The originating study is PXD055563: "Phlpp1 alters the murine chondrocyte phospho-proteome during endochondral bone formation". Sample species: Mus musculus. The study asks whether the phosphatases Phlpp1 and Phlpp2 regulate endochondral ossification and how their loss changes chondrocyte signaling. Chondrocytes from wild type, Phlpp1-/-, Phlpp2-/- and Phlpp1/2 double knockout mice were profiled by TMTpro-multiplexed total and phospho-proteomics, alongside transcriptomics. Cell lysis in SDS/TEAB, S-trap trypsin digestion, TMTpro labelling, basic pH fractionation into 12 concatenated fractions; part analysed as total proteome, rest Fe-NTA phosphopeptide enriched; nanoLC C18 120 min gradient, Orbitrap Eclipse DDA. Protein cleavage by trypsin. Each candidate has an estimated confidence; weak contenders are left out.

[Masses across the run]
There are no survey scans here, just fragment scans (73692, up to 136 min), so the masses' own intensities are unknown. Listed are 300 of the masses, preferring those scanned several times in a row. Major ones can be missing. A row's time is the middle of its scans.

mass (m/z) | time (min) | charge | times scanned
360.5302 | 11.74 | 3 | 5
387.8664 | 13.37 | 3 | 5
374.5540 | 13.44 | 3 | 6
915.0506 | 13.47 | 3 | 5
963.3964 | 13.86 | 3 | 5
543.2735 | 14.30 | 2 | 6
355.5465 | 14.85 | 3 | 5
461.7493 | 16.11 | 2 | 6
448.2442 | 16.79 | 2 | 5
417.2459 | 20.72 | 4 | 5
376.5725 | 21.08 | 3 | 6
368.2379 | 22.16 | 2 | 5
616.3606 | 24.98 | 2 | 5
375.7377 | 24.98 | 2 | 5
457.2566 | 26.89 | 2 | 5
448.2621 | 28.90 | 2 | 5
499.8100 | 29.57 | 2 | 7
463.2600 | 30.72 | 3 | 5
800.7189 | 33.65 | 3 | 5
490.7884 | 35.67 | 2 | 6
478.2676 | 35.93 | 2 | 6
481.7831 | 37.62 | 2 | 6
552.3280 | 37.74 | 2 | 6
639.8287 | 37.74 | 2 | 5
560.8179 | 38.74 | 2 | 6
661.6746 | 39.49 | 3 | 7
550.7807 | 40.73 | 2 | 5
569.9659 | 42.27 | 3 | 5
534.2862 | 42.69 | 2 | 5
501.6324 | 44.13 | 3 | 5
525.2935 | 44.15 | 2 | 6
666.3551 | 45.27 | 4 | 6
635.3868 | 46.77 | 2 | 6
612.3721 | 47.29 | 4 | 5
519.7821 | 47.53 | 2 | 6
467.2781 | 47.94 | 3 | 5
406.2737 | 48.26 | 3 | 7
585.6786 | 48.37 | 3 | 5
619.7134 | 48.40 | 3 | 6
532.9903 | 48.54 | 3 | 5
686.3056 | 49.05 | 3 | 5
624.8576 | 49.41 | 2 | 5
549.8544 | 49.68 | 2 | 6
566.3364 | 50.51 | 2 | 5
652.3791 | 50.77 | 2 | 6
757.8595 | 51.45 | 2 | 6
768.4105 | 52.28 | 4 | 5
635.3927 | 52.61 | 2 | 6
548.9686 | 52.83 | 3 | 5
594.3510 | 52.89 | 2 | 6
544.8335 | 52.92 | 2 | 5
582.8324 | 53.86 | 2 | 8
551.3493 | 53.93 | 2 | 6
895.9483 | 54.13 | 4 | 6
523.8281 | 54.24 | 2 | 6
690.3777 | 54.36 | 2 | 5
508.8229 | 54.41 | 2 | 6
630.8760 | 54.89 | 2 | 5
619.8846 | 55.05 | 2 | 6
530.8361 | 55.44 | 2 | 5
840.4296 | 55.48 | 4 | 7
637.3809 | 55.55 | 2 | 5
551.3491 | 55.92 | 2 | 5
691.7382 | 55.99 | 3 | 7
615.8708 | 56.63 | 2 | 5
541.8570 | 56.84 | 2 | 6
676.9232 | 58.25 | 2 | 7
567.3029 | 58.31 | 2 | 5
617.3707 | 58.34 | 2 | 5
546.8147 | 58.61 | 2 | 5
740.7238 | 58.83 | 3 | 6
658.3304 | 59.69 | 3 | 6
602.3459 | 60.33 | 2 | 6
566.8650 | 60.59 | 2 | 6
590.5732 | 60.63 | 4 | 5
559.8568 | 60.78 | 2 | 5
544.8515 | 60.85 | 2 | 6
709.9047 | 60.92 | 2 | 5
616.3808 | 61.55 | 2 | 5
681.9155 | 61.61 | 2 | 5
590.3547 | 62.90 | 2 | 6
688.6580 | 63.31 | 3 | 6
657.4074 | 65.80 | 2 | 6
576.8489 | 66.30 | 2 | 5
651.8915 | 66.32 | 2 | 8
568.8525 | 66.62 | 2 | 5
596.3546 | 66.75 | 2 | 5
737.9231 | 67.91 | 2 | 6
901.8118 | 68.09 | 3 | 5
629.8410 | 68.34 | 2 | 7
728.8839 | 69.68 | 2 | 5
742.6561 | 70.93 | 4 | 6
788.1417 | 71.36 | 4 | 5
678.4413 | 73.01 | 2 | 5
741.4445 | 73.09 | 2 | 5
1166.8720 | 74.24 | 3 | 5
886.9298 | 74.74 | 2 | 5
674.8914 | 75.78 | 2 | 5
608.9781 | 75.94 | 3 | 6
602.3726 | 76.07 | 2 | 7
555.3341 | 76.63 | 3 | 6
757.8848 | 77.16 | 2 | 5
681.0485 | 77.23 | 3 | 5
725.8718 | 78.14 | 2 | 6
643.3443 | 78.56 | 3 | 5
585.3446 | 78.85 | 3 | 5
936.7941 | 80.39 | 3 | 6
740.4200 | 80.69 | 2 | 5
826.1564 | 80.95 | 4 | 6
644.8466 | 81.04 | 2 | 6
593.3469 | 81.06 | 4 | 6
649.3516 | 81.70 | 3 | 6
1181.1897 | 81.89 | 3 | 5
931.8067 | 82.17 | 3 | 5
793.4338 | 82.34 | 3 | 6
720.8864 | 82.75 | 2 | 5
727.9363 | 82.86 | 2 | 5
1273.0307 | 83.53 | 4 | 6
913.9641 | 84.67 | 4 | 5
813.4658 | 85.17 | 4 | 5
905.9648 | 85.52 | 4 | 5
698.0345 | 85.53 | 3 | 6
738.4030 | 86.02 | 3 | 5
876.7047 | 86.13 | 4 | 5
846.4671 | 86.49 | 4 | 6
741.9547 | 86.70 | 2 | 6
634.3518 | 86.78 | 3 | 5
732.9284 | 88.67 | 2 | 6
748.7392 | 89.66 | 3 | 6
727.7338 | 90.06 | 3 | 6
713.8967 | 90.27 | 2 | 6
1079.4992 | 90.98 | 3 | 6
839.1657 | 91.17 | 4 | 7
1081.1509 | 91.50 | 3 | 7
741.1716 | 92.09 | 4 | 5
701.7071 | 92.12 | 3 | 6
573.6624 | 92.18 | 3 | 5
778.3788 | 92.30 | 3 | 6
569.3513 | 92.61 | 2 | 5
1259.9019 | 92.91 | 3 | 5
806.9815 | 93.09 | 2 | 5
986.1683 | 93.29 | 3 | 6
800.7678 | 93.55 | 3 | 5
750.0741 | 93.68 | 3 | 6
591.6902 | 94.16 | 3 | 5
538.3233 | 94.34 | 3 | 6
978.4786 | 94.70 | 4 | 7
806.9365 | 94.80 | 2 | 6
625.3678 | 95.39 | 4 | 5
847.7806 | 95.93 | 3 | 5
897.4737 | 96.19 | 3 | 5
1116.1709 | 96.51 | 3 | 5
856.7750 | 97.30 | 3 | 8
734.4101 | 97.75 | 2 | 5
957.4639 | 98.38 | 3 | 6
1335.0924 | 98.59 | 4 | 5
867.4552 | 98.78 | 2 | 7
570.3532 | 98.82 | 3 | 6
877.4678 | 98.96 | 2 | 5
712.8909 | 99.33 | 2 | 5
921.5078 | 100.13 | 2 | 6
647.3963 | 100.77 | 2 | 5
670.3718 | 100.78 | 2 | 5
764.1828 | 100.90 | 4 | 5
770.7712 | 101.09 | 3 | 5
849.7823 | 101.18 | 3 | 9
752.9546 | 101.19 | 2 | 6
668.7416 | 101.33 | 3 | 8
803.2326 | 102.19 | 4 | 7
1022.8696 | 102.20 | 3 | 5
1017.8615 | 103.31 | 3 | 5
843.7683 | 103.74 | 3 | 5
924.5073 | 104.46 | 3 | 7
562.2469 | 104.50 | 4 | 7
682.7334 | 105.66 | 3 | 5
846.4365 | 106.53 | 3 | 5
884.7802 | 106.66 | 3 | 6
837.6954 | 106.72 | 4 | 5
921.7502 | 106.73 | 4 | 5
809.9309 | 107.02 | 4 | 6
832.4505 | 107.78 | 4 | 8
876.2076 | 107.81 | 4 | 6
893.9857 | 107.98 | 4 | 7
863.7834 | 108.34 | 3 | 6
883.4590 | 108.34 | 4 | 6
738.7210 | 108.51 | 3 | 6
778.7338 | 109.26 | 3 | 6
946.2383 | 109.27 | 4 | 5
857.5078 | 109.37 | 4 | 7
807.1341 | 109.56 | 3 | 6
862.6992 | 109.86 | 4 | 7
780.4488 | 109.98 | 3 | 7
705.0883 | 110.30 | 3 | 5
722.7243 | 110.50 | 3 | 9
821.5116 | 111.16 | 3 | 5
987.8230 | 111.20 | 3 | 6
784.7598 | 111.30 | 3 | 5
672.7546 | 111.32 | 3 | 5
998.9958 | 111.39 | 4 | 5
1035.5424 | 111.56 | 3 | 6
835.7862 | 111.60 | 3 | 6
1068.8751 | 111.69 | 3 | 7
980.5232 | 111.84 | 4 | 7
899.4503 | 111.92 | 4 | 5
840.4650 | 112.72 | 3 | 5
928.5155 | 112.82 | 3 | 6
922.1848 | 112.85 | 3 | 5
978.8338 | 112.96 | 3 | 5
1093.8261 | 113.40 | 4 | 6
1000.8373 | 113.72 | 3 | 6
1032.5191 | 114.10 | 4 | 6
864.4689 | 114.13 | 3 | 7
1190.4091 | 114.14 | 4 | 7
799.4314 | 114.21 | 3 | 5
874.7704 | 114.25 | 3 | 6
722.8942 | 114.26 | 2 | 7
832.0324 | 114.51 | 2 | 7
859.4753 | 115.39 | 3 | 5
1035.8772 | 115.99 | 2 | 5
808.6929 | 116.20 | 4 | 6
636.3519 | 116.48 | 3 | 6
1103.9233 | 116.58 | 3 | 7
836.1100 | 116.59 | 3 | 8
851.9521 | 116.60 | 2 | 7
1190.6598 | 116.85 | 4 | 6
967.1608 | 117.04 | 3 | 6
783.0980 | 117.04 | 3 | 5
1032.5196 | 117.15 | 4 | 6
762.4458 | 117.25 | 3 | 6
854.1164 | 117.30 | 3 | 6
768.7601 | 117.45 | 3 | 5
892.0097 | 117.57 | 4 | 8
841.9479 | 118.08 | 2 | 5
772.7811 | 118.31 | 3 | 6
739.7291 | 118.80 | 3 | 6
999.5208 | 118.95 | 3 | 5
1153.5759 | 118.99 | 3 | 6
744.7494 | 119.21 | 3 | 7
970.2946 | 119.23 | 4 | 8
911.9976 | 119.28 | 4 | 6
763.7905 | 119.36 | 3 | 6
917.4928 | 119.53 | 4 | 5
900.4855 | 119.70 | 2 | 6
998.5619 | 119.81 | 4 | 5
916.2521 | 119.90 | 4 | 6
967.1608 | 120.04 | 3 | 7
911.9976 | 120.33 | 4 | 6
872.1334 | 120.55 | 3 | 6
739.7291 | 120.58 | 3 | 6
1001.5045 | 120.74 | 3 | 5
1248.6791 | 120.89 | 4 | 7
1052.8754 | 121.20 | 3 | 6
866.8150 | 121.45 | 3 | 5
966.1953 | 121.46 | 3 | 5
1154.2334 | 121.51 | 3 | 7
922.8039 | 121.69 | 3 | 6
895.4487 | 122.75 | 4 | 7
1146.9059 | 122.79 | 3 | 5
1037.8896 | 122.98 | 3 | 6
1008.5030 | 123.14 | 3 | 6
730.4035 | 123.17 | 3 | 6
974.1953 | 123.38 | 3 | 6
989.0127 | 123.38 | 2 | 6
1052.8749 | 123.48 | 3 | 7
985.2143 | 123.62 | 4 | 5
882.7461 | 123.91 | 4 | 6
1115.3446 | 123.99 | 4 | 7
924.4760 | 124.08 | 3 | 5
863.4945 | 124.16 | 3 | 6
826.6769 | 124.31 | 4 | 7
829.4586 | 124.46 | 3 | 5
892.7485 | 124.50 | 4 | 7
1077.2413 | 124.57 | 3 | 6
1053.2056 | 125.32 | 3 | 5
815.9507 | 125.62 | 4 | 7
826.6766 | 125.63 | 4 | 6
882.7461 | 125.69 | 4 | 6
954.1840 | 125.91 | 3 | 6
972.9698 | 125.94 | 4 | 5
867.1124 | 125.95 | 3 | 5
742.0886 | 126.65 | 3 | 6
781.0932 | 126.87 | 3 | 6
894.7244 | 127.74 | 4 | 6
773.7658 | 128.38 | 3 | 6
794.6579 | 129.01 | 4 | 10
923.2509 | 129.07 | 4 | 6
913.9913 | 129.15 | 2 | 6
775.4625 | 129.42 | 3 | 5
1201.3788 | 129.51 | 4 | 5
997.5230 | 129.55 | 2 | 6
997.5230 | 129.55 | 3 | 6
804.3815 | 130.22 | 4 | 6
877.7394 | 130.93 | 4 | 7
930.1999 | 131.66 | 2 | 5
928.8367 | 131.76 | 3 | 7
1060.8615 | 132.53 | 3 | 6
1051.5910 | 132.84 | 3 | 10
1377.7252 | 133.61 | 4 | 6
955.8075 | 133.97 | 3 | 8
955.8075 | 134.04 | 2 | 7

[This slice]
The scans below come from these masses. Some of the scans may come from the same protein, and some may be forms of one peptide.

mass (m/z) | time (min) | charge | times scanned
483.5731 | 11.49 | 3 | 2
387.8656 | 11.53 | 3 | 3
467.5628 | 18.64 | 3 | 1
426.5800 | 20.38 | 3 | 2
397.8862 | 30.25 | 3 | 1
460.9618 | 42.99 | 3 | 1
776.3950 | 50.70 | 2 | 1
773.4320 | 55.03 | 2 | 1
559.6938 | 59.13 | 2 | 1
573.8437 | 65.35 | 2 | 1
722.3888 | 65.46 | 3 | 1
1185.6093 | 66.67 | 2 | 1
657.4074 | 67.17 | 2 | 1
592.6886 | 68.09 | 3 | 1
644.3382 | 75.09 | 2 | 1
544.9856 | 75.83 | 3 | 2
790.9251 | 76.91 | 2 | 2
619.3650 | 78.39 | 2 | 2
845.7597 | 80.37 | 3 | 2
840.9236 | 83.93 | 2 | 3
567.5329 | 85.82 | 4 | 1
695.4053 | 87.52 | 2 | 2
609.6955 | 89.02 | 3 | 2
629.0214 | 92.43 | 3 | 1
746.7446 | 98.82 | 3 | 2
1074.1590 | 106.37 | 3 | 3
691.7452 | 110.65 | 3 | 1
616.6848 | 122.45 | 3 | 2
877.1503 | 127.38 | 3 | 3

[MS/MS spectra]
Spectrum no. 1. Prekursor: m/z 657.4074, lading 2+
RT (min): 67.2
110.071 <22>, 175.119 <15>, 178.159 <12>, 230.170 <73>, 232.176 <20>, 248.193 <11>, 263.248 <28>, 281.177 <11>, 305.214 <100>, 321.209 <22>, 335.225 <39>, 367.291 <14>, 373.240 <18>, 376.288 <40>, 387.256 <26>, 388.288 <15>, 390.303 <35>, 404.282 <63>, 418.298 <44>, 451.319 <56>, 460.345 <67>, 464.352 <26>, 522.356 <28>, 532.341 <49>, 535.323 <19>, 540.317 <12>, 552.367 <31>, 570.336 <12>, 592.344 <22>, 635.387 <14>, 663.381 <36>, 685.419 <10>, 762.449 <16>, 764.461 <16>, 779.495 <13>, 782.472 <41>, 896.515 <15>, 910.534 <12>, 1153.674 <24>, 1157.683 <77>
Best hit: [+304.2071]-VMGAVTK[+304.2071]
P(correct): 99%
From: Kinesin-like protein KIFC1 (Kifc1, Q9QWT9)
Annotation: y_1 (451.32) | y_2 (552.37) | y_5 (779.50) | y_6 (910.53) | b_1 (404.28) | b_2 (535.32) | b_3 (592.34) | b_4 (663.38) | b_5 (762.45) | a_1 (376.29) | a_4 (635.39) | intact tag (305.21)

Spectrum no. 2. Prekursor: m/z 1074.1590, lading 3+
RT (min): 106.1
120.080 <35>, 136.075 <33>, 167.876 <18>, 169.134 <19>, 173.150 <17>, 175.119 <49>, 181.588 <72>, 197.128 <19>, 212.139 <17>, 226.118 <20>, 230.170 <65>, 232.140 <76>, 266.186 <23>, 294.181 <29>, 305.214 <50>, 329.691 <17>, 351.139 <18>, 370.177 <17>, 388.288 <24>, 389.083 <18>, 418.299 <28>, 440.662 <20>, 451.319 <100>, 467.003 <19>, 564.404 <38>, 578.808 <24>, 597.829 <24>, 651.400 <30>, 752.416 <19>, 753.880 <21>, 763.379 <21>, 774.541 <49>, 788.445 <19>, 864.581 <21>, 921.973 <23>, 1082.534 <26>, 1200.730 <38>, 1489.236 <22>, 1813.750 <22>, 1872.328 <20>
Best hit: no confident match

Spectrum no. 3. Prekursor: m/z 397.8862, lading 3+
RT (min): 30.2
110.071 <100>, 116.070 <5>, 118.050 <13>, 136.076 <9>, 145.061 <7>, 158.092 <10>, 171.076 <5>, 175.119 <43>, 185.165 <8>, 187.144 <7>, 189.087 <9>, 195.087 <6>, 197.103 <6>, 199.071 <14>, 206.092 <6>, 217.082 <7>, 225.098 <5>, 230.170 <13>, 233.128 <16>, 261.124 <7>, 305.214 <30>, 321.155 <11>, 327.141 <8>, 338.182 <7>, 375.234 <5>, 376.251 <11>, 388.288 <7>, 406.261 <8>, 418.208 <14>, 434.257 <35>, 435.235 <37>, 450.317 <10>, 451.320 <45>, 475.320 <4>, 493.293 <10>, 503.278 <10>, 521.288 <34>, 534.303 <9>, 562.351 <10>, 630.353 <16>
Best hit: [+304.2071]-ESHVPYR
P(correct): 99%
From: Kinesin-like protein KIFC1 (Kifc1, Q9QWT9)
Annotation: y_1 (175.12) | y_2 (338.18) | y_3 (435.24) | y_4 (534.30) | b_1 (434.26) | b_2 (521.29) | y_1-NH3 (158.09) | y_2-NH3 (321.16) | y_3-NH3 (418.21) | b_2-H2O (503.28) | a_1 (406.26) | a_2 (493.29) | a_3 (630.35) | SH-CO internal (197.10) | SH internal (225.10) | PY-CO internal (233.13) | PY internal (261.12) | H immonium (110.07) | Y immonium (136.08) | intact tag (305.21)

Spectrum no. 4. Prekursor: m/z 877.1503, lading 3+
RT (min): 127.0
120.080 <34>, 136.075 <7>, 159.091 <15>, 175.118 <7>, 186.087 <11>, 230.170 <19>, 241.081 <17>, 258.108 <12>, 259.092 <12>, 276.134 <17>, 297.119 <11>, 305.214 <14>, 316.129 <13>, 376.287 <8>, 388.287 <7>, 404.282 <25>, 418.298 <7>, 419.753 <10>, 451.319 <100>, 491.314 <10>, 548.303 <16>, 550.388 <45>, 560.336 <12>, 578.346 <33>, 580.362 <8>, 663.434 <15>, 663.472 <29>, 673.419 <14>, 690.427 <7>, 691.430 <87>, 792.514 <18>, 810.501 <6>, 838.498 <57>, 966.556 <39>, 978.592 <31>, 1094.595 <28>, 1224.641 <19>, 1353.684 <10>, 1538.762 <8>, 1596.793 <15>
Best hit: [+304.2071]-VSSIFQEEEGQIWELVK[+304.2071]
P(correct): 99%
From: Nestin (Nes, Q6P5H2)
Annotation: y_1 (451.32) | y_2 (550.39) | y_3 (663.47) | y_4 (792.51) | y_5 (978.59) | b_1 (404.28) | b_2 (491.31) | b_3 (578.35) | b_4 (691.43) | b_5 (838.50) | b_6 (966.56) | b_8 (1224.64) | b_9 (1353.68) | b_11 (1538.76) | b_3-H2O (560.34) | b_4-H2O (673.42) | a_1 (376.29) | a_4 (663.43) | a_5 (810.50) | GQ internal (186.09) | EE-H2O internal (241.08) | QE internal (258.11) | EE internal (259.09) | FQ internal (276.13) | WE internal (316.13) | F immonium (120.08) | W immonium (159.09) | intact tag (305.21)

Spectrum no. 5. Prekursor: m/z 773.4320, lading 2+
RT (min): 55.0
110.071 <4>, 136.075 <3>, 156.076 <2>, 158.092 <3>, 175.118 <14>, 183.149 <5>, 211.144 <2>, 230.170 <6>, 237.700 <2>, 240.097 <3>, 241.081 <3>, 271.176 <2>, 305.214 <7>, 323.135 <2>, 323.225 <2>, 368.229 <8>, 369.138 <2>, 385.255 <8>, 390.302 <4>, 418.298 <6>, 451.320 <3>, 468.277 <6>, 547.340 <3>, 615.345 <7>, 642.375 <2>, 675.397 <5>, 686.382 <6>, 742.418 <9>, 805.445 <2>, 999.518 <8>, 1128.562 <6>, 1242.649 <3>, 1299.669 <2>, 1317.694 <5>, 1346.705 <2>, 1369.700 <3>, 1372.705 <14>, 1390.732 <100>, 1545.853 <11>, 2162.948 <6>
Best hit: [+304.2071]-LEQETQQPLR
P(correct): 99%
From: Nestin (Nes, Q6P5H2)
Annotation: y_1 (175.12) | y_3 (385.26) | y_6 (742.42) | y_8 (999.52) | y_9 (1128.56) | b_1 (418.30) | b_2 (547.34) | b_3 (675.40) | y_1-NH3 (158.09) | y_2-NH3 (271.18) | y_3-NH3 (368.23) | a_1 (390.30) | p (1545.85) | intact tag (305.21)

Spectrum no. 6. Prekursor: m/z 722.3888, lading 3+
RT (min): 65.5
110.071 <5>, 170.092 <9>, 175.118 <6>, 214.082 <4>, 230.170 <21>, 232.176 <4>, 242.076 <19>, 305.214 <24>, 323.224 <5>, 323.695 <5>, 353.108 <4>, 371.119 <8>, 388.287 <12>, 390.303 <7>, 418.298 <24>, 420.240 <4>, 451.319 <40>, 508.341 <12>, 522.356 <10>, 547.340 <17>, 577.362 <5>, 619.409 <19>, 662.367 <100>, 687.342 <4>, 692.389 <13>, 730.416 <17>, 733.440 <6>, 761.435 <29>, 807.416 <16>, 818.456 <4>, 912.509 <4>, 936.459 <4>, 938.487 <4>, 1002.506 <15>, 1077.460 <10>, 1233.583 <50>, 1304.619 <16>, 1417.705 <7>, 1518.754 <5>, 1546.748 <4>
Best hit: [+304.2071]-RGPDQMEDALEPAK[+304.2071]
P(correct): 99%
From: Kinesin-like protein KIFC1 (Kifc1, Q9QWT9)
Annotation: y_1 (451.32) | y_2 (522.36) | y_3 (619.41) | b_4 (730.42) | b_8 (1233.58) | b_9 (1304.62) | b_10 (1417.71) | b_11 (1546.75) | a_11 (1518.75) | intact tag (305.21)

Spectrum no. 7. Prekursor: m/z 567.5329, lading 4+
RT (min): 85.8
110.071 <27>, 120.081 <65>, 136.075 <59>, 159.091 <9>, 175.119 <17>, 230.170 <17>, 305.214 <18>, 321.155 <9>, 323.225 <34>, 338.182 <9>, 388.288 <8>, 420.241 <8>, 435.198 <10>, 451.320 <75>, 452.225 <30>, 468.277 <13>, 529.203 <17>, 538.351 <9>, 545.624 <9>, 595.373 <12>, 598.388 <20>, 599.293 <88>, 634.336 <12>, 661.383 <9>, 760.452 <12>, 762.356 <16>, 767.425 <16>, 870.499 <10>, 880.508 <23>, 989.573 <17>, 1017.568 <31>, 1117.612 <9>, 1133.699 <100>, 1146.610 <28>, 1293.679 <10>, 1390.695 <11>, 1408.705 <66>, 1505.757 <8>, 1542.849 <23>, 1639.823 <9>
Best hit: [+304.2071]-FESVIHEFDPYFNYR
P(correct): 99%
From: Dolichyl-diphosphooligosaccharide--protein glycosyltransferase subunit STT3A (Stt3a, P46978)
Annotation: y_1 (175.12) | y_2 (338.18) | y_3 (452.23) | y_4 (599.29) | y_5 (762.36) | b_4 (767.43) | b_5 (880.51) | b_6 (1017.57) | b_7 (1146.61) | b_8 (1293.68) | b_9 (1408.71) | b_10 (1505.76) | y_2-NH3 (321.16) | y_3-NH3 (435.20) | b_9-H2O (1390.70) | a_6 (989.57) | HEFD internal (529.20) | H immonium (110.07) | F immonium (120.08) | Y immonium (136.08) | intact tag (305.21)

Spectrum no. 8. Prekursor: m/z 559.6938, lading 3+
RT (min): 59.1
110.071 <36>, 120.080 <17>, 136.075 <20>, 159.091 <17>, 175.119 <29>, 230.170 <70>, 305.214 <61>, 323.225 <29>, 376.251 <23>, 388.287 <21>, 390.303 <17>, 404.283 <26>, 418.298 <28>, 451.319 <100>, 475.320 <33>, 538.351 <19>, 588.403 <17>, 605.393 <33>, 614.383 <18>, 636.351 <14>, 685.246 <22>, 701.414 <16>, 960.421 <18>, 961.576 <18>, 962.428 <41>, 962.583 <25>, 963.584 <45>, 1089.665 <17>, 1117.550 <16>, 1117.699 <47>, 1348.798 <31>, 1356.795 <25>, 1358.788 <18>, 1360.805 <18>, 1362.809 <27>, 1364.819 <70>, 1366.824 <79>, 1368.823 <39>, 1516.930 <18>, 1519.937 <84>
Best hit: [+304.2071]-AVITVQRPGK[+304.2071]
P(correct): 99%
From: Laminin subunit beta-1 (Lamb1, P02469)
Annotation: y_1 (451.32) | y_3 (605.39) | y_7 (1089.67) | b_1 (376.25) | b_2 (475.32) | b_3 (588.40) | intact tag (305.21)

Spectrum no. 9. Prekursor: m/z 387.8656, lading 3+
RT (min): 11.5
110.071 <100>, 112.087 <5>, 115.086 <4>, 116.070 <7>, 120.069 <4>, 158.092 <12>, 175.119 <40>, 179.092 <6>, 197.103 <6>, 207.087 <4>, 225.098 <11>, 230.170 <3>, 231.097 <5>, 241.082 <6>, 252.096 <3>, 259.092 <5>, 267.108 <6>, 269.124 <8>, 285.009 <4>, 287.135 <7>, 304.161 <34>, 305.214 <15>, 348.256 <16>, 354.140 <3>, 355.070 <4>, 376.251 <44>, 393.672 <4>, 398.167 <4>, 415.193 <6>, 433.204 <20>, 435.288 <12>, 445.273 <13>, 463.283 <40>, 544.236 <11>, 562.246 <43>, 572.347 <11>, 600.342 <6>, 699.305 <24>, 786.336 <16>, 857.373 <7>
Best hit: [+304.2071]-ASHEEER
P(correct): 99%
From: Nestin (Nes, Q6P5H2)
Annotation: y_1 (175.12) | y_2 (304.16) | y_3 (433.20) | y_4 (562.25) | y_5 (699.31) | y_6 (786.34) | y_6²⁺ (393.67) | b_1 (376.25) | b_2 (463.28) | b_3 (600.34) | y_1-NH3 (158.09) | y_2-NH3 (287.14) | y_3-H2O (415.19) | y_4-H2O (544.24) | b_2-H2O (445.27) | a_1 (348.26) | a_2 (435.29) | a_3 (572.35) | SH-CO internal (197.10) | SH-H2O internal (207.09) | SH internal (225.10) | EE-CO internal (231.10) | EE-H2O internal (241.08) | EE internal (259.09) | HE internal (267.11) | SHE internal (354.14) | H immonium (110.07) | R-NH3 immonium (112.09) | intact tag (305.21)

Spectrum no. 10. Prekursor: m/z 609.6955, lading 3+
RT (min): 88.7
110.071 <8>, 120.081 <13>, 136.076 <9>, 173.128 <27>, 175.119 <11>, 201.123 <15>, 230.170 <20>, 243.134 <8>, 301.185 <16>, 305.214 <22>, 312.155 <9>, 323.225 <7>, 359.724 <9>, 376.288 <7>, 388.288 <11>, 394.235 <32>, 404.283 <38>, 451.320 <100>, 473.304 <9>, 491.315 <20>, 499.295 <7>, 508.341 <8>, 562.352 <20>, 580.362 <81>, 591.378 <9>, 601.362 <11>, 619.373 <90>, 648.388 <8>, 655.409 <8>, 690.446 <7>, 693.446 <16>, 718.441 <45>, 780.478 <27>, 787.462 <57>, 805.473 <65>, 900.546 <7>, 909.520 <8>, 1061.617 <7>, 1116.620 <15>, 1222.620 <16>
Best hit: [+304.2071]-VSQVSLESLEK[+304.2071]
P(correct): 99%
From: Nestin (Nes, Q6P5H2)
Annotation: y_1 (451.32) | y_2 (580.36) | y_3 (693.45) | y_4 (780.48) | y_5 (909.52) | b_1 (404.28) | b_2 (491.32) | b_3 (619.37) | b_4 (718.44) | b_5 (805.47) | y_2-H2O (562.35) | b_2-H2O (473.30) | b_3-H2O (601.36) | b_5-H2O (787.46) | b_6-H2O (900.55) | b_8-H2O (1116.62) | a_1 (376.29) | a_3 (591.38) | a_4 (690.45) | SL-CO internal (173.13) | SL internal (201.12) | LE internal (243.13) | intact tag (305.21)

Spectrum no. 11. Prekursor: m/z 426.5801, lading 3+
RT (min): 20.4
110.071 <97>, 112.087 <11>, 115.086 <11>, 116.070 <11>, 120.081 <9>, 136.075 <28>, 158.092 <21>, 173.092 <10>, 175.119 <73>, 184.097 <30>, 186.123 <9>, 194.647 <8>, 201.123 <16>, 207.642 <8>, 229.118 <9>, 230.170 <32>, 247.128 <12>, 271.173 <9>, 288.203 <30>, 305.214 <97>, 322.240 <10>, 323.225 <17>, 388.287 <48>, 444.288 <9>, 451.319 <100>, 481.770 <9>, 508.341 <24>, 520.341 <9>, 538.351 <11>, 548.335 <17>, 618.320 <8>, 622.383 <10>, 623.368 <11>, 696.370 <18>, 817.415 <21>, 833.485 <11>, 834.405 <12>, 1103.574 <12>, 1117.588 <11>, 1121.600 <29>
Best hit: [+304.2071]-RAQNSELR
P(correct): 99%
From: Kinesin-like protein KIF2C (Kif2c, Q922S8)
Annotation: y_1 (175.12) | y_2 (288.20) | y_5 (618.32) | y_7 (817.42) | y_1-NH3 (158.09) | y_2-NH3 (271.17) | R-NH3 immonium (112.09) | intact tag (305.21)

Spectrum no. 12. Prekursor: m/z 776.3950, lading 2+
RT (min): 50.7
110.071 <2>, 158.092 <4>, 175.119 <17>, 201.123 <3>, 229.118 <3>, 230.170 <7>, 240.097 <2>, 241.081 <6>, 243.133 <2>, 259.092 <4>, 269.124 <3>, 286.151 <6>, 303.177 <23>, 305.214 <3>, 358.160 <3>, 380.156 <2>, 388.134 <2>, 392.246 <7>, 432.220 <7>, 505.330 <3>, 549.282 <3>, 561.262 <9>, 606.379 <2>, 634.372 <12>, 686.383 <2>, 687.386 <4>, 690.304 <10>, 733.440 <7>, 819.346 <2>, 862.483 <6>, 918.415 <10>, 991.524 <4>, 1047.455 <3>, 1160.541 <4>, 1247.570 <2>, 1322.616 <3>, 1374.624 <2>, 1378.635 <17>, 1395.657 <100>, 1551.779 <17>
Best hit: [+304.2071]-SLEVEEEEQR
P(correct): 99%
From: Nestin (Nes, Q6P5H2)
Annotation: y_1 (175.12) | y_2 (303.18) | y_3 (432.22) | y_4 (561.26) | y_5 (690.30) | y_6 (819.35) | y_7 (918.42) | y_8 (1047.46) | y_9 (1160.54) | b_1 (392.25) | b_2 (505.33) | b_3 (634.37) | b_4 (733.44) | b_5 (862.48) | b_6 (991.52) | y_1-NH3 (158.09) | y_2-NH3 (286.15) | a_3 (606.38) | p (1551.78) | EV-CO internal (201.12) | EV internal (229.12) | EE-H2O internal (241.08) | LE internal (243.13) | EE internal (259.09) | EVE internal (358.16) | EEE internal (388.13) | intact tag (305.21)

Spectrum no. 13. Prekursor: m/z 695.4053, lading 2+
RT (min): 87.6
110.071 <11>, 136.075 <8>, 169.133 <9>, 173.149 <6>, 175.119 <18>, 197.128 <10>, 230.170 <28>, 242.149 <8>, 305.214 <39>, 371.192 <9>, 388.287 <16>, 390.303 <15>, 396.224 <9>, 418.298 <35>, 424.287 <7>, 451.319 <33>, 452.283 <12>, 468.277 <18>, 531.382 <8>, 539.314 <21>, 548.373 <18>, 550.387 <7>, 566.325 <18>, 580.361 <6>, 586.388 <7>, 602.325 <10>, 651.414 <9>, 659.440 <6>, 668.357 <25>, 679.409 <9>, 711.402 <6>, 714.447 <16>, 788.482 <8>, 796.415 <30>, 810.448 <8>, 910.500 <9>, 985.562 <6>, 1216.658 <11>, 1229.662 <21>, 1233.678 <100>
Best hit: [+304.2071]-LLQELQGER
P(correct): 98%
From: Kinesin-like protein KIFC1 (Kifc1, Q9QWT9)
Annotation: y_1 (175.12) | y_5 (602.33) | b_1 (418.30) | b_2 (531.38) | b_3 (659.44) | b_4 (788.48) | a_1 (390.30) | intact tag (305.21)

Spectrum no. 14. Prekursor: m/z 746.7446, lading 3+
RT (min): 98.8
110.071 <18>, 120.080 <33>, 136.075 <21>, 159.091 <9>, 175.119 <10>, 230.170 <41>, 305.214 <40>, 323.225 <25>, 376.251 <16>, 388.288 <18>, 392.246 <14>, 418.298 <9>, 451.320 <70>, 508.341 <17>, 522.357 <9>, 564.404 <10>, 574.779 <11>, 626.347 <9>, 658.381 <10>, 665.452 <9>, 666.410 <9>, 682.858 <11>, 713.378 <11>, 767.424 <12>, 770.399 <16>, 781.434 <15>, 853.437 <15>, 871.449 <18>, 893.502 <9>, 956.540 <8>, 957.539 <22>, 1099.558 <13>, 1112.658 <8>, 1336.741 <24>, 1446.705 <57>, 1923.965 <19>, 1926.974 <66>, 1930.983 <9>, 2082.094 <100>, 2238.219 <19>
Best hit: no confident match

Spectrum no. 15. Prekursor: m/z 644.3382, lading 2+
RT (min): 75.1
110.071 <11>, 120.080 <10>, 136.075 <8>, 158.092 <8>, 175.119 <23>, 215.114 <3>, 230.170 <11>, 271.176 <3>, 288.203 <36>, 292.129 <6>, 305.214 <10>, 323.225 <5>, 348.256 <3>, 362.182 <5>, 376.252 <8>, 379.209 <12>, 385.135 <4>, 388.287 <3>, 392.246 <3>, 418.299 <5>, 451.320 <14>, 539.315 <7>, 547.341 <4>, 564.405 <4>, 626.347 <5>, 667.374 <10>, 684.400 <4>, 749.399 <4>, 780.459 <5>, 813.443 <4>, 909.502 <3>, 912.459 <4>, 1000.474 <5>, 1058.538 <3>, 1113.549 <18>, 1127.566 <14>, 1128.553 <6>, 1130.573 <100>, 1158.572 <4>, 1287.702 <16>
Best hit: [+304.2071]-SFSMQDLR
P(correct): 98%
From: Receptor expression-enhancing protein 4 (Reep4, Q8K072)
Annotation: y_1 (175.12) | y_2 (288.20) | b_1 (392.25) | b_2 (539.32) | b_3 (626.35) | b_6 (1000.47) | b_7 (1113.55) | y_1-NH3 (158.09) | y_2-NH3 (271.18) | F immonium (120.08) | intact tag (305.21)

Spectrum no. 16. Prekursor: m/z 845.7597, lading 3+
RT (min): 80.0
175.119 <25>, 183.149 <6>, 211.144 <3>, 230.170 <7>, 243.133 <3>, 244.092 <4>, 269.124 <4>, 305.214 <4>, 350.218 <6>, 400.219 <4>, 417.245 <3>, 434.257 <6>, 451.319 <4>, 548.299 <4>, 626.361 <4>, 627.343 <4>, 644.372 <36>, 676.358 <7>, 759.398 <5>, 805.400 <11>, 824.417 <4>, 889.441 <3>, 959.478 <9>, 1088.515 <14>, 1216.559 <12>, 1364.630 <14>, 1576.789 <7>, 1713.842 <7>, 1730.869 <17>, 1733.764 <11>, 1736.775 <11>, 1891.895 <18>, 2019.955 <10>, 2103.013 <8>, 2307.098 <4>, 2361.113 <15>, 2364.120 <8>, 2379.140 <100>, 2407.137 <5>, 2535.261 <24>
Best hit: [+304.2071]-ENQEPLRFEEAEDQVLER
P(correct): 99%
From: Nestin (Nes, Q6P5H2)
Annotation: y_1 (175.12) | y_3 (417.25) | y_5 (644.37) | y_6 (759.40) | y_8 (959.48) | y_9 (1088.52) | y_11 (1364.63) | y_14 (1730.87) | b_1 (434.26) | b_2 (548.30) | b_3 (676.36) | b_4 (805.40) | b_10 (1576.79) | b_11²⁺ (824.42) | b_13 (1891.90) | b_14 (2019.96) | y_3-NH3 (400.22) | y_5-H2O (626.36) | y_5-NH3 (627.34) | y_14-NH3 (1713.84) | p (2535.26) | PL-CO internal (183.15) | PL internal (211.14) | LE internal (243.13) | DQ internal (244.09) | intact tag (305.21)

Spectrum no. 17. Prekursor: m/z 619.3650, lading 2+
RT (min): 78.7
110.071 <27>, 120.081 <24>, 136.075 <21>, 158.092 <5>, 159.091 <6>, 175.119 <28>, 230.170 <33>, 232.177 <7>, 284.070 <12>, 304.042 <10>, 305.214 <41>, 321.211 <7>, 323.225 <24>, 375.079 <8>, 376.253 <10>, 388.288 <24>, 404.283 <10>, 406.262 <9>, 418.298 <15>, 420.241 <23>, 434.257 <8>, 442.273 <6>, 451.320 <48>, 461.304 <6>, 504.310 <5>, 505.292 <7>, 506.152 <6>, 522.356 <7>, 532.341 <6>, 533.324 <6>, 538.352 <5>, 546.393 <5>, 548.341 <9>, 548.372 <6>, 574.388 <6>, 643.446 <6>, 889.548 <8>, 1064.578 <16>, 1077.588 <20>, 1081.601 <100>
Best hit: [+304.2071]-AQIEAFVR
P(correct): 75%
Competing matches: [+304.2071]-AIQEVFAR (15%)
The fragments do not clearly separate these candidates.
From: DIS3-like exonuclease 1 (Dis3l, Q8C0S1), if the peptide is right
Annotation for the leading candidate: y_1 (175.12) | b_1 (376.25) | b_2 (504.31) | y_1-NH3 (158.09) | F immonium (120.08) | intact tag (305.21)

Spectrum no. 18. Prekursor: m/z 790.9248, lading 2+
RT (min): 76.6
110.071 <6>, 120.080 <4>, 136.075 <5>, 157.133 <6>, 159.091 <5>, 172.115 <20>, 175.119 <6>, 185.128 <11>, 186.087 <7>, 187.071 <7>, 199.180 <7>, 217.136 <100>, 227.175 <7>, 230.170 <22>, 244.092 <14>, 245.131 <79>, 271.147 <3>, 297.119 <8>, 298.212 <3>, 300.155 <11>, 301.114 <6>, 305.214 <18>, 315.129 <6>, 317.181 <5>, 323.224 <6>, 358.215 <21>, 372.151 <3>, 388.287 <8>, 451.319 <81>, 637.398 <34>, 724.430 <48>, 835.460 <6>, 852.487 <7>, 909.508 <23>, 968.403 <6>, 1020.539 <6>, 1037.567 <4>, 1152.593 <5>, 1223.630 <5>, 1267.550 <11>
Best hit: MLLADQGQSWK[+304.2071]
P(correct): 99%
From: Glutathione S-transferase P 2 (Gstp2, P46425) (or a close relative)
Annotation: y_1 (451.32) | y_2 (637.40) | y_3 (724.43) | y_4 (852.49) | y_5 (909.51) | y_6 (1037.57) | y_7 (1152.59) | y_8 (1223.63) | b_2 (245.13) | b_3 (358.22) | y_4-NH3 (835.46) | y_6-NH3 (1020.54) | a_2 (217.14) | LA-CO internal (157.13) | LA internal (185.13) | QG internal (186.09) | AD internal (187.07) | LL-CO internal (199.18) | LL internal (227.18) | DQ internal (244.09) | LLA internal (298.21) | LAD internal (300.16) | DQG internal (301.11) | ADQ internal (315.13) | ADQG internal (372.15) | W immonium (159.09) | intact tag (305.21)

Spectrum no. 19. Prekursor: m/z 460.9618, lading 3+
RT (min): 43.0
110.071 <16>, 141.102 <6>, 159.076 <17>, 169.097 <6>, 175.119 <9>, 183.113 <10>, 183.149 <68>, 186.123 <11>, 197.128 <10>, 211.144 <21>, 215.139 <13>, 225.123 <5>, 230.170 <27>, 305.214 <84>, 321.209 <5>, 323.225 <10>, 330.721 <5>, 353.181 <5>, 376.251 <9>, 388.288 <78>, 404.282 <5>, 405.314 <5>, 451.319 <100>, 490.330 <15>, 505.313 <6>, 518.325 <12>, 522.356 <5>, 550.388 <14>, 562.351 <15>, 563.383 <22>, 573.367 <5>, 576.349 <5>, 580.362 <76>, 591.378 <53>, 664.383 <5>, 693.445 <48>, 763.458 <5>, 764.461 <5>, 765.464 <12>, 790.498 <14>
Best hit: TGK[+304.2071]PLEK[+304.2071]
P(correct): 99%
From: Nestin (Nes, Q6P5H2) (or a close relative)
Annotation: y_1 (451.32) | y_2 (580.36) | y_3 (693.45) | y_4 (790.50) | b_2 (159.08) | b_3 (591.38) | y_2-H2O (562.35) | b_3-H2O (573.37) | a_3 (563.38) | PL-CO internal (183.15) | PL internal (211.14) | GK[+304.2071] internal (490.33) | intact tag (305.21)

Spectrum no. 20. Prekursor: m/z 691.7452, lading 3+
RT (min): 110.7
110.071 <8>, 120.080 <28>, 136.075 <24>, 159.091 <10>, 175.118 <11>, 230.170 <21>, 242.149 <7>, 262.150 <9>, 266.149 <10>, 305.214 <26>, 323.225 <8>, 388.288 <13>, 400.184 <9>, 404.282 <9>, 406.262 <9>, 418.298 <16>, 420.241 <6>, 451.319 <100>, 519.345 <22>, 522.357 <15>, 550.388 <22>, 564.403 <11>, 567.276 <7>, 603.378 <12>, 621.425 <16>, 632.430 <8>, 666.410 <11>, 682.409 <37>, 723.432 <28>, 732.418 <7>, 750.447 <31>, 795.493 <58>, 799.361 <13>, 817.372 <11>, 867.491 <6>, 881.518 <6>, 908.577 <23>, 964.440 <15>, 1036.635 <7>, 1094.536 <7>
Best hit: [+304.2071]-LTYLLQNSLGGSAK[+304.2071]
P(correct): 99%
From: Kinesin-like protein KIFC1 (Kifc1, Q9QWT9)
Annotation: y_1 (451.32) | y_2 (522.36) | y_4 (666.41) | y_5 (723.43) | b_1 (418.30) | b_2 (519.35) | b_3 (682.41) | b_4 (795.49) | b_5 (908.58) | b_6 (1036.64) | LQ internal (242.15) | Y immonium (136.08) | intact tag (305.21)

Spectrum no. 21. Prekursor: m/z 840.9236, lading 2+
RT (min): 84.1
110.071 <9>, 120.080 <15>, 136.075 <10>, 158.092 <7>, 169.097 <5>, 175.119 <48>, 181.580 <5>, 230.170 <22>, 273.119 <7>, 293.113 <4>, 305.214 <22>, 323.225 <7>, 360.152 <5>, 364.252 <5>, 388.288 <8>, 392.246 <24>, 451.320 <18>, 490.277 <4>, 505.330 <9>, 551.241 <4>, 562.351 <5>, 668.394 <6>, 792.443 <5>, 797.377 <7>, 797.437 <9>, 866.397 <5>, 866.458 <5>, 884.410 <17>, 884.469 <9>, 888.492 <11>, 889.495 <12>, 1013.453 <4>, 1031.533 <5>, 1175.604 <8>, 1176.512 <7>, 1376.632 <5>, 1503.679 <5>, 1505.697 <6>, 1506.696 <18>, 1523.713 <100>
Best hit: [+304.2071]-SLYESFVSSSDR
P(correct): 99%
From: Negative elongation factor E (Nelfe, P19426)
Annotation: y_1 (175.12) | y_5 (551.24) | y_7 (797.38) | y_8 (884.41) | y_9 (1013.45) | y_10 (1176.51) | b_1 (392.25) | b_2 (505.33) | b_3 (668.39) | b_4 (797.44) | b_5 (884.47) | b_6 (1031.53) | y_1-NH3 (158.09) | y_2-NH3 (273.12) | y_3-NH3 (360.15) | y_8-H2O (866.40) | b_5-H2O (866.46) | a_1 (364.25) | YE internal (293.11) | F immonium (120.08) | Y immonium (136.08) | intact tag (305.21)
Likely interfering peptide: [+304.2071]-SLGTEPSLTPAFR (2+), giving y_4 (490.28) | b_3 (562.35) | b_5 (792.44) | y_8 (888.49) | b_6 (889.50) | y_11 (1175.60)

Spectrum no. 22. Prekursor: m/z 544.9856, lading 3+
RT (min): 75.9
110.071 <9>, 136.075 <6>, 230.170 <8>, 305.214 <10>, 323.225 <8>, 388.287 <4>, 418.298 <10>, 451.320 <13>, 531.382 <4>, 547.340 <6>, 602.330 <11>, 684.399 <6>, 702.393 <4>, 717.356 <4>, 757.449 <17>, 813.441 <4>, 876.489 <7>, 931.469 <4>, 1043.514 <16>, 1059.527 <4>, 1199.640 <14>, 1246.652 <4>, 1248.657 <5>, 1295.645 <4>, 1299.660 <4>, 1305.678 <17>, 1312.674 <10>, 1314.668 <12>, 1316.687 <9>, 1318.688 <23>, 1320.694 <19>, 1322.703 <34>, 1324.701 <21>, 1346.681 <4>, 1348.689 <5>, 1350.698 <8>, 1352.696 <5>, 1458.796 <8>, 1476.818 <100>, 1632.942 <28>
Best hit: no peptide assigned

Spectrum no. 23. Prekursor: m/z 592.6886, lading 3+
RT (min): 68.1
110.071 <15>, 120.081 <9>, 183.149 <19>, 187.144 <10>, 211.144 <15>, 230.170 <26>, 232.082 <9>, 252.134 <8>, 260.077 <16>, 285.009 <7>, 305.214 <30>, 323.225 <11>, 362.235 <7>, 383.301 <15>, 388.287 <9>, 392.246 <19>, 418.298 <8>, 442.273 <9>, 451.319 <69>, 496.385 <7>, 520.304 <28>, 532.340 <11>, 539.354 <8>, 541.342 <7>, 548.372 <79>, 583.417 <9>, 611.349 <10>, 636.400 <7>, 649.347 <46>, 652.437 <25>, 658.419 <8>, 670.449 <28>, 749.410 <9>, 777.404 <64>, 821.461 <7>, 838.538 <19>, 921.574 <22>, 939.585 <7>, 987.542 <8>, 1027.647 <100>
Best hit: [+304.2071]-SQEQPLLQPK[+304.2071]
P(correct): 99%
From: RING finger protein unkempt homolog (Unk, Q8BL48)
Annotation: y_1 (451.32) | y_2 (548.37) | b_1 (392.25) | b_2 (520.30) | b_3 (649.35) | b_4 (777.40) | b_6 (987.54) | y_3-H2O (658.42) | a_4 (749.41) | intact tag (305.21)

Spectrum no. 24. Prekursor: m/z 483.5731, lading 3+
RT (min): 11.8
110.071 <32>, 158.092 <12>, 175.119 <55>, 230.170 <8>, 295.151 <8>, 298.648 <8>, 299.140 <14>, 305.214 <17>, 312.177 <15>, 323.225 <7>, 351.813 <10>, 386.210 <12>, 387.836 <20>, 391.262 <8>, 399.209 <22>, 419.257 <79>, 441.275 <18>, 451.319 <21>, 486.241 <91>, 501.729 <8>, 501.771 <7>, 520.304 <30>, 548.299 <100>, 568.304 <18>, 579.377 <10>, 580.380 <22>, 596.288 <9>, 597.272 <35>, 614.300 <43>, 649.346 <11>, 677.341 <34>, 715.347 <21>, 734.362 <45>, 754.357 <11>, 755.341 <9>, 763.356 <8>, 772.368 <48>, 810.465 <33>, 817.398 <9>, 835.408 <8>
Best hit: [+304.2071]-NEEGTQSSHR
P(correct): 99%
From: Endosomal/lysosomal proton channel TMEM175 (Tmem175, Q9CXY1)
Annotation: y_1 (175.12) | y_2 (312.18) | y_3 (399.21) | y_4 (486.24) | y_5 (614.30) | y_6 (715.35) | y_7 (772.37) | b_1 (419.26) | b_2 (548.30) | b_3 (677.34) | b_4 (734.36) | b_5 (835.41) | y_1-NH3 (158.09) | y_2-NH3 (295.15) | y_5-H2O (596.29) | y_5-NH3 (597.27) | y_5-H2O²⁺ (298.65) | y_5-NH3²⁺ (299.14) | y_7-H2O (754.36) | y_7-NH3 (755.34) | b_5-H2O (817.40) | a_1 (391.26) | a_2 (520.30) | a_3 (649.35) | H immonium (110.07) | intact tag (305.21)

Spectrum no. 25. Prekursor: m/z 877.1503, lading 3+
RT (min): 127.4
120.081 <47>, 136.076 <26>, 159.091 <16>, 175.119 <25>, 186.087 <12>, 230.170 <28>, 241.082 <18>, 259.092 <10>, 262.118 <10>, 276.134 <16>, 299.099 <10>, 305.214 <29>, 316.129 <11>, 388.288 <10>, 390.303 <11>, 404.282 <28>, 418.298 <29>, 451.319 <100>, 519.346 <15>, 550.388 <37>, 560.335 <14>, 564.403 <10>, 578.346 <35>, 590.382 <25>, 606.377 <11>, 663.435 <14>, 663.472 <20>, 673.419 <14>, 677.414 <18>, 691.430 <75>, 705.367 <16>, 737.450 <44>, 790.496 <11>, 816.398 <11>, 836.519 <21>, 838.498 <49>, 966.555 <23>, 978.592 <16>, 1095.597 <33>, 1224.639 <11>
The same precursor as scan 4 and at about the same time. Shared peaks include scan 4's b_4, b_5, b_6, b_8, y_1, y_2, y_3 and y_5.
Best hit: [+304.2071]-VSSIFQEEEGQIWELVK[+304.2071]
P(correct): 99%
From: Nestin (Nes, Q6P5H2)
Annotation: y_1 (451.32) | y_2 (550.39) | y_3 (663.47) | y_5 (978.59) | b_1 (404.28) | b_3 (578.35) | b_4 (691.43) | b_5 (838.50) | b_6 (966.56) | b_7 (1095.60) | b_8 (1224.64) | b_3-H2O (560.34) | b_4-H2O (673.42) | a_4 (663.44) | GQ internal (186.09) | EE-H2O internal (241.08) | EE internal (259.09) | FQ internal (276.13) | WE internal (316.13) | F immonium (120.08) | W immonium (159.09) | intact tag (305.21)

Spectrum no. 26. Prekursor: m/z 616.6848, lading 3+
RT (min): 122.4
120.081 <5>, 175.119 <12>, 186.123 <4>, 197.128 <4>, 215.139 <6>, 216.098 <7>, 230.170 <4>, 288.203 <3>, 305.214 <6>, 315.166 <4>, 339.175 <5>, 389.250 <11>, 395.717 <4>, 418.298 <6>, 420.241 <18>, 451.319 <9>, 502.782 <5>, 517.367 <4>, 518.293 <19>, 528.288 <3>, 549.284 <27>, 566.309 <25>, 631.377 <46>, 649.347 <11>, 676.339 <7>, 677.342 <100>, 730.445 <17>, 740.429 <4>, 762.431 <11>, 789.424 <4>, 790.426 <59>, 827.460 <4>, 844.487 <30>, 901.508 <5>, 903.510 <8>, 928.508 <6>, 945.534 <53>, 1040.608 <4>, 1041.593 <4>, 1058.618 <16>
Best hit: [+304.2071]-DEQLLTNVLETLR
P(correct): 99%
From: Cleavage and polyadenylation specificity factor subunit 2 (Cpsf2, O35218)
Annotation: y_1 (175.12) | y_2 (288.20) | y_3 (389.25) | y_4 (518.29) | y_5 (631.38) | y_6 (730.45) | y_7 (844.49) | y_8 (945.53) | y_9 (1058.62) | b_1 (420.24) | b_2 (549.28) | b_3 (677.34) | b_4 (790.43) | b_5 (903.51) | y_3-H2O²⁺ (186.12) | y_7-NH3 (827.46) | y_8-NH3 (928.51) | y_9-H2O (1040.61) | y_9-NH3 (1041.59) | a_3 (649.35) | a_4 (762.43) | LT-H2O internal (197.13) | LT internal (215.14) | TN internal (216.10) | TNV internal (315.17) | intact tag (305.21)

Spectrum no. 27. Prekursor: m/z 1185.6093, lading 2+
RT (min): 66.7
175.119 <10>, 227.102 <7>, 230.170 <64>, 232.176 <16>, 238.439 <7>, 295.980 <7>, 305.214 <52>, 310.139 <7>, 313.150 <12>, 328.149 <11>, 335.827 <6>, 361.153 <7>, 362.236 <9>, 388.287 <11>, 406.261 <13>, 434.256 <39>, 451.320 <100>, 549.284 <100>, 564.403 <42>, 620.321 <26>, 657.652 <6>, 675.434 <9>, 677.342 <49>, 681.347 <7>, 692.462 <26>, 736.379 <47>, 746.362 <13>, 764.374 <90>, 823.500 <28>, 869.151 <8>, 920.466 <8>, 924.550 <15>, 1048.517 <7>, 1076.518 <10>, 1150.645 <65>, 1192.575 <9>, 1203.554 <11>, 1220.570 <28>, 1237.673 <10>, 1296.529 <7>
Best hit: [+304.2071]-EDAGSPSQGSPETMQLK[+304.2071]
P(correct): 99%
From: Y+L amino acid transporter 2 (Slc7a6, Q8BGK6)
Annotation: y_1 (451.32) | y_2 (564.40) | y_3 (692.46) | y_4 (823.50) | y_5 (924.55) | y_7 (1150.65) | y_8 (1237.67) | b_1 (434.26) | b_2 (549.28) | b_3 (620.32) | b_4 (677.34) | b_5 (764.37) | b_8 (1076.52) | b_10 (1220.57) | y_3-NH3 (675.43) | b_5-H2O (746.36) | b_10-NH3 (1203.55) | a_1 (406.26) | a_5 (736.38) | a_8 (1048.52) | a_10 (1192.58) | PE internal (227.10) | PET-H2O internal (310.14) | PSQ internal (313.15) | PET internal (328.15) | TMQ internal (361.15) | intact tag (305.21)

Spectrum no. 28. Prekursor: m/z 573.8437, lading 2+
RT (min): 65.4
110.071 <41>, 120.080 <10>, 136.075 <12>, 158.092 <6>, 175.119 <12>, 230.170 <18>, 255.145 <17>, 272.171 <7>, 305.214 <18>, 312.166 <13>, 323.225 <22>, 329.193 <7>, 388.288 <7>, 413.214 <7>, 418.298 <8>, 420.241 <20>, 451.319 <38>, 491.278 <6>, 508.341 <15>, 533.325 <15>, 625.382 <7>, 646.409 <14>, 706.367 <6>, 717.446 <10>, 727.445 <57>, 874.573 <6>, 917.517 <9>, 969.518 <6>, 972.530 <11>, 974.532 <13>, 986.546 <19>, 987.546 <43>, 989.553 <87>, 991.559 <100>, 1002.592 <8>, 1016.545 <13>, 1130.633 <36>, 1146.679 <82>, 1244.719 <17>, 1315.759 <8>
Best hit: [+304.2071]-DLLATGPR
P(correct): 99%
From: Kinesin-like protein KIFC1 (Kifc1, Q9QWT9)
Annotation: y_1 (175.12) | y_2 (272.17) | y_3 (329.19) | y_7 (727.45) | b_1 (420.24) | b_2 (533.33) | b_3 (646.41) | b_4 (717.45) | y_1-NH3 (158.09) | y_2-NH3 (255.15) | y_3-NH3 (312.17) | y_4-NH3 (413.21) | p (1146.68) | intact tag (305.21)

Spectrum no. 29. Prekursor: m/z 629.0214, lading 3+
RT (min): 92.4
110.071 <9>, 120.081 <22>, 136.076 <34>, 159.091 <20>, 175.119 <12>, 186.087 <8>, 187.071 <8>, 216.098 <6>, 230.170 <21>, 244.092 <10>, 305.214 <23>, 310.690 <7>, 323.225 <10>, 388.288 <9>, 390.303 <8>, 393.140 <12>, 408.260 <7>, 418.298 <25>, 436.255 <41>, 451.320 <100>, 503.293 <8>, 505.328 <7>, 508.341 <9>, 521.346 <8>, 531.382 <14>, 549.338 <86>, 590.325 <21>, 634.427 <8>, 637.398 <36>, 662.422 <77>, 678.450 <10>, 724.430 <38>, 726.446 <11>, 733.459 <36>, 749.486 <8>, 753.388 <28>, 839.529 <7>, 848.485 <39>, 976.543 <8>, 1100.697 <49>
Against scan 18, this peptide measures about 304.21 Da heavier. Recurring here: that scan's y_1, y_2 and y_3. Shifted by that mass: that scan's b_2 to 549.34, b_3 to 662.42.
Best hit: [+304.2071]-MLLADQGQSWK[+304.2071]
P(correct): 99%
From: Glutathione S-transferase P 2 (Gstp2, P46425) (or a close relative)
Annotation: y_1 (451.32) | y_2 (637.40) | y_3 (724.43) | b_1 (436.26) | b_2 (549.34) | b_3 (662.42) | b_4 (733.46) | b_5 (848.49) | b_6 (976.54) | y_2-NH3²⁺ (310.69) | a_1 (408.26) | a_2 (521.35) | a_3 (634.43) | QG internal (186.09) | AD internal (187.07) | QS internal (216.10) | DQ internal (244.09) | W immonium (159.09) | intact tag (305.21)

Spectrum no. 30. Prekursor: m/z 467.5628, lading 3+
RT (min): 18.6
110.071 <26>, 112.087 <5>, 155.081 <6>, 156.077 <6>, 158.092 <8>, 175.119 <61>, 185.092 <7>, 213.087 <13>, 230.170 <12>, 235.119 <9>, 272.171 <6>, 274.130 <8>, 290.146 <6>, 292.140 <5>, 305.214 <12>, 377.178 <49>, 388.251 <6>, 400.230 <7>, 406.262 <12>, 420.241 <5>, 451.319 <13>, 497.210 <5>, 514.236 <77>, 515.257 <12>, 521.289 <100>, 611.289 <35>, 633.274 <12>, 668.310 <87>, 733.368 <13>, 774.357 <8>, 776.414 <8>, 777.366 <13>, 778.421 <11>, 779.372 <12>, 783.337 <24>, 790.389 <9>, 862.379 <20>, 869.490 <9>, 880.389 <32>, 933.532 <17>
Best hit: [+304.2071]-TDPDGPHSDR
P(correct): 99%
From: Dipeptidyl peptidase 8 (Dpp8, Q80YA7)
Annotation: y_1 (175.12) | y_2 (290.15) | y_3 (377.18) | y_4 (514.24) | y_5 (611.29) | y_6 (668.31) | y_7 (783.34) | y_8 (880.39) | b_1 (406.26) | b_2 (521.29) | b_4 (733.37) | b_5 (790.39) | y_1-NH3 (158.09) | y_4-NH3 (497.21) | y_8-H2O (862.38) | GP internal (155.08) | DP-CO internal (185.09) | DP internal (213.09) | PH internal (235.12) | GPH internal (292.14) | H immonium (110.07) | R-NH3 immonium (112.09) | intact tag (305.21)

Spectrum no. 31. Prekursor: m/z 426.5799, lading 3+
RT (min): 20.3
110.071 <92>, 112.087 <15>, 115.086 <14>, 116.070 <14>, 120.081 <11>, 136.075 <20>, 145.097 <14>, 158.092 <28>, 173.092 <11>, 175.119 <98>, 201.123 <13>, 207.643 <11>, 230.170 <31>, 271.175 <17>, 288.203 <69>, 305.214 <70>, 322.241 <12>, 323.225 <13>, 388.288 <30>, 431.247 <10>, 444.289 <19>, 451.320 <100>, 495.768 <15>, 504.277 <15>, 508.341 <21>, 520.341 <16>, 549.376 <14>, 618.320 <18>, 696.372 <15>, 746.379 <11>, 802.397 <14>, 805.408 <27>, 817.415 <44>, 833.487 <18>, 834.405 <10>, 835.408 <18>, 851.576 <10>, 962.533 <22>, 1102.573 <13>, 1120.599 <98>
The same precursor as scan 11 and at about the same time. Recurring here: scan 11's y_1, y_2, y_5 and y_7.
Best hit: [+304.2071]-RAQNSELR
P(correct): 99%
From: Kinesin-like protein KIF2C (Kif2c, Q922S8)
Annotation: y_1 (175.12) | y_2 (288.20) | y_4 (504.28) | y_5 (618.32) | y_6 (746.38) | y_7 (817.42) | b_5²⁺ (431.25) | b_6²⁺ (495.77) | y_1-NH3 (158.09) | y_2-NH3 (271.18) | R-NH3 immonium (112.09) | intact tag (305.21)

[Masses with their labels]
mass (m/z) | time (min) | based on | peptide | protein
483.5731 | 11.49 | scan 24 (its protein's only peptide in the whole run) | [+304.2071]-NEEGTQSSHR | Tmem175 (rests on one peptide)
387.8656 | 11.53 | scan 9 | [+304.2071]-ASHEEER | Nes
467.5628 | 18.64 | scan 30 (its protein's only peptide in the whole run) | [+304.2071]-TDPDGPHSDR | Dpp8 (rests on one peptide)
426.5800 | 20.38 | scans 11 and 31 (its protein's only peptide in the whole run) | [+304.2071]-RAQNSELR | Kif2c (rests on one peptide)
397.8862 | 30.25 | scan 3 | [+304.2071]-ESHVPYR | Kifc1
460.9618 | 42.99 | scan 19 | TGK[+304.2071]PLEK[+304.2071] | Nes (or a close relative)
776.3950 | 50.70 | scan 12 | [+304.2071]-SLEVEEEEQR | Nes
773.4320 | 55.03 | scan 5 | [+304.2071]-LEQETQQPLR | Nes
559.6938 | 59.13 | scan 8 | [+304.2071]-AVITVQRPGK[+304.2071] | Lamb1
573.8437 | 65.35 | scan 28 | [+304.2071]-DLLATGPR | Kifc1
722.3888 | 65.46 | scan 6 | [+304.2071]-RGPDQMEDALEPAK[+304.2071] | Kifc1
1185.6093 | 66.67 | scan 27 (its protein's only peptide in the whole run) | [+304.2071]-EDAGSPSQGSPETMQLK[+304.2071] | Slc7a6 (rests on one peptide)
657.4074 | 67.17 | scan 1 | [+304.2071]-VMGAVTK[+304.2071] | Kifc1
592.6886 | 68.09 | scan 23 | [+304.2071]-SQEQPLLQPK[+304.2071] | Unk
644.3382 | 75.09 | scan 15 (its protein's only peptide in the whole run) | [+304.2071]-SFSMQDLR | Reep4 (rests on one peptide)
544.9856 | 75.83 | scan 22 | not assigned | -
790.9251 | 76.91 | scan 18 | MLLADQGQSWK[+304.2071] | Gstp2 (or a close relative)
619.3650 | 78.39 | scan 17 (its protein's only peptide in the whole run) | [+304.2071]-AQIEAFVR (uncertain) | Dis3l, if the peptide is right (rests on one peptide)
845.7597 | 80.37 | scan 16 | [+304.2071]-ENQEPLRFEEAEDQVLER | Nes
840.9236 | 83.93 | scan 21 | [+304.2071]-SLYESFVSSSDR | Nelfe
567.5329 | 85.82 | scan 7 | [+304.2071]-FESVIHEFDPYFNYR | Stt3a
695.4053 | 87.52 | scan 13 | [+304.2071]-LLQELQGER | Kifc1
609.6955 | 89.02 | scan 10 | [+304.2071]-VSQVSLESLEK[+304.2071] | Nes
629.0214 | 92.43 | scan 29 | [+304.2071]-MLLADQGQSWK[+304.2071] | Gstp2 (or a close relative)
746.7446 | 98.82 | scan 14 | not assigned | -
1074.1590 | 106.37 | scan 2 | not assigned | -
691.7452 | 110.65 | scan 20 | [+304.2071]-LTYLLQNSLGGSAK[+304.2071] | Kifc1
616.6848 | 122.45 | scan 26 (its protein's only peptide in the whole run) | [+304.2071]-DEQLLTNVLETLR | Cpsf2 (rests on one peptide)
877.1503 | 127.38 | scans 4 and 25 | [+304.2071]-VSSIFQEEEGQIWELVK[+304.2071] | Nes

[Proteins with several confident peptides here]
- Scans 1, 3, 6, 13, 20 and 28: 6 peptides of Kinesin-like protein KIFC1 (Kifc1, Q9QWT9). These scans cover residues 39-52, 57-63, 227-235, 472-479, 611-617 and 621-634 of its 674 residues.
- Scans 4, 5, 9, 10, 12, 16, 19 and 25: 7 peptides of Nestin (Nes, Q6P5H2). These scans cover residues 142-148, 483-499, 702-719, 827-833, 862-871, 879-889 and 1043-1052 of its 1864 residues. 1 of the peptides could also come from a close relative.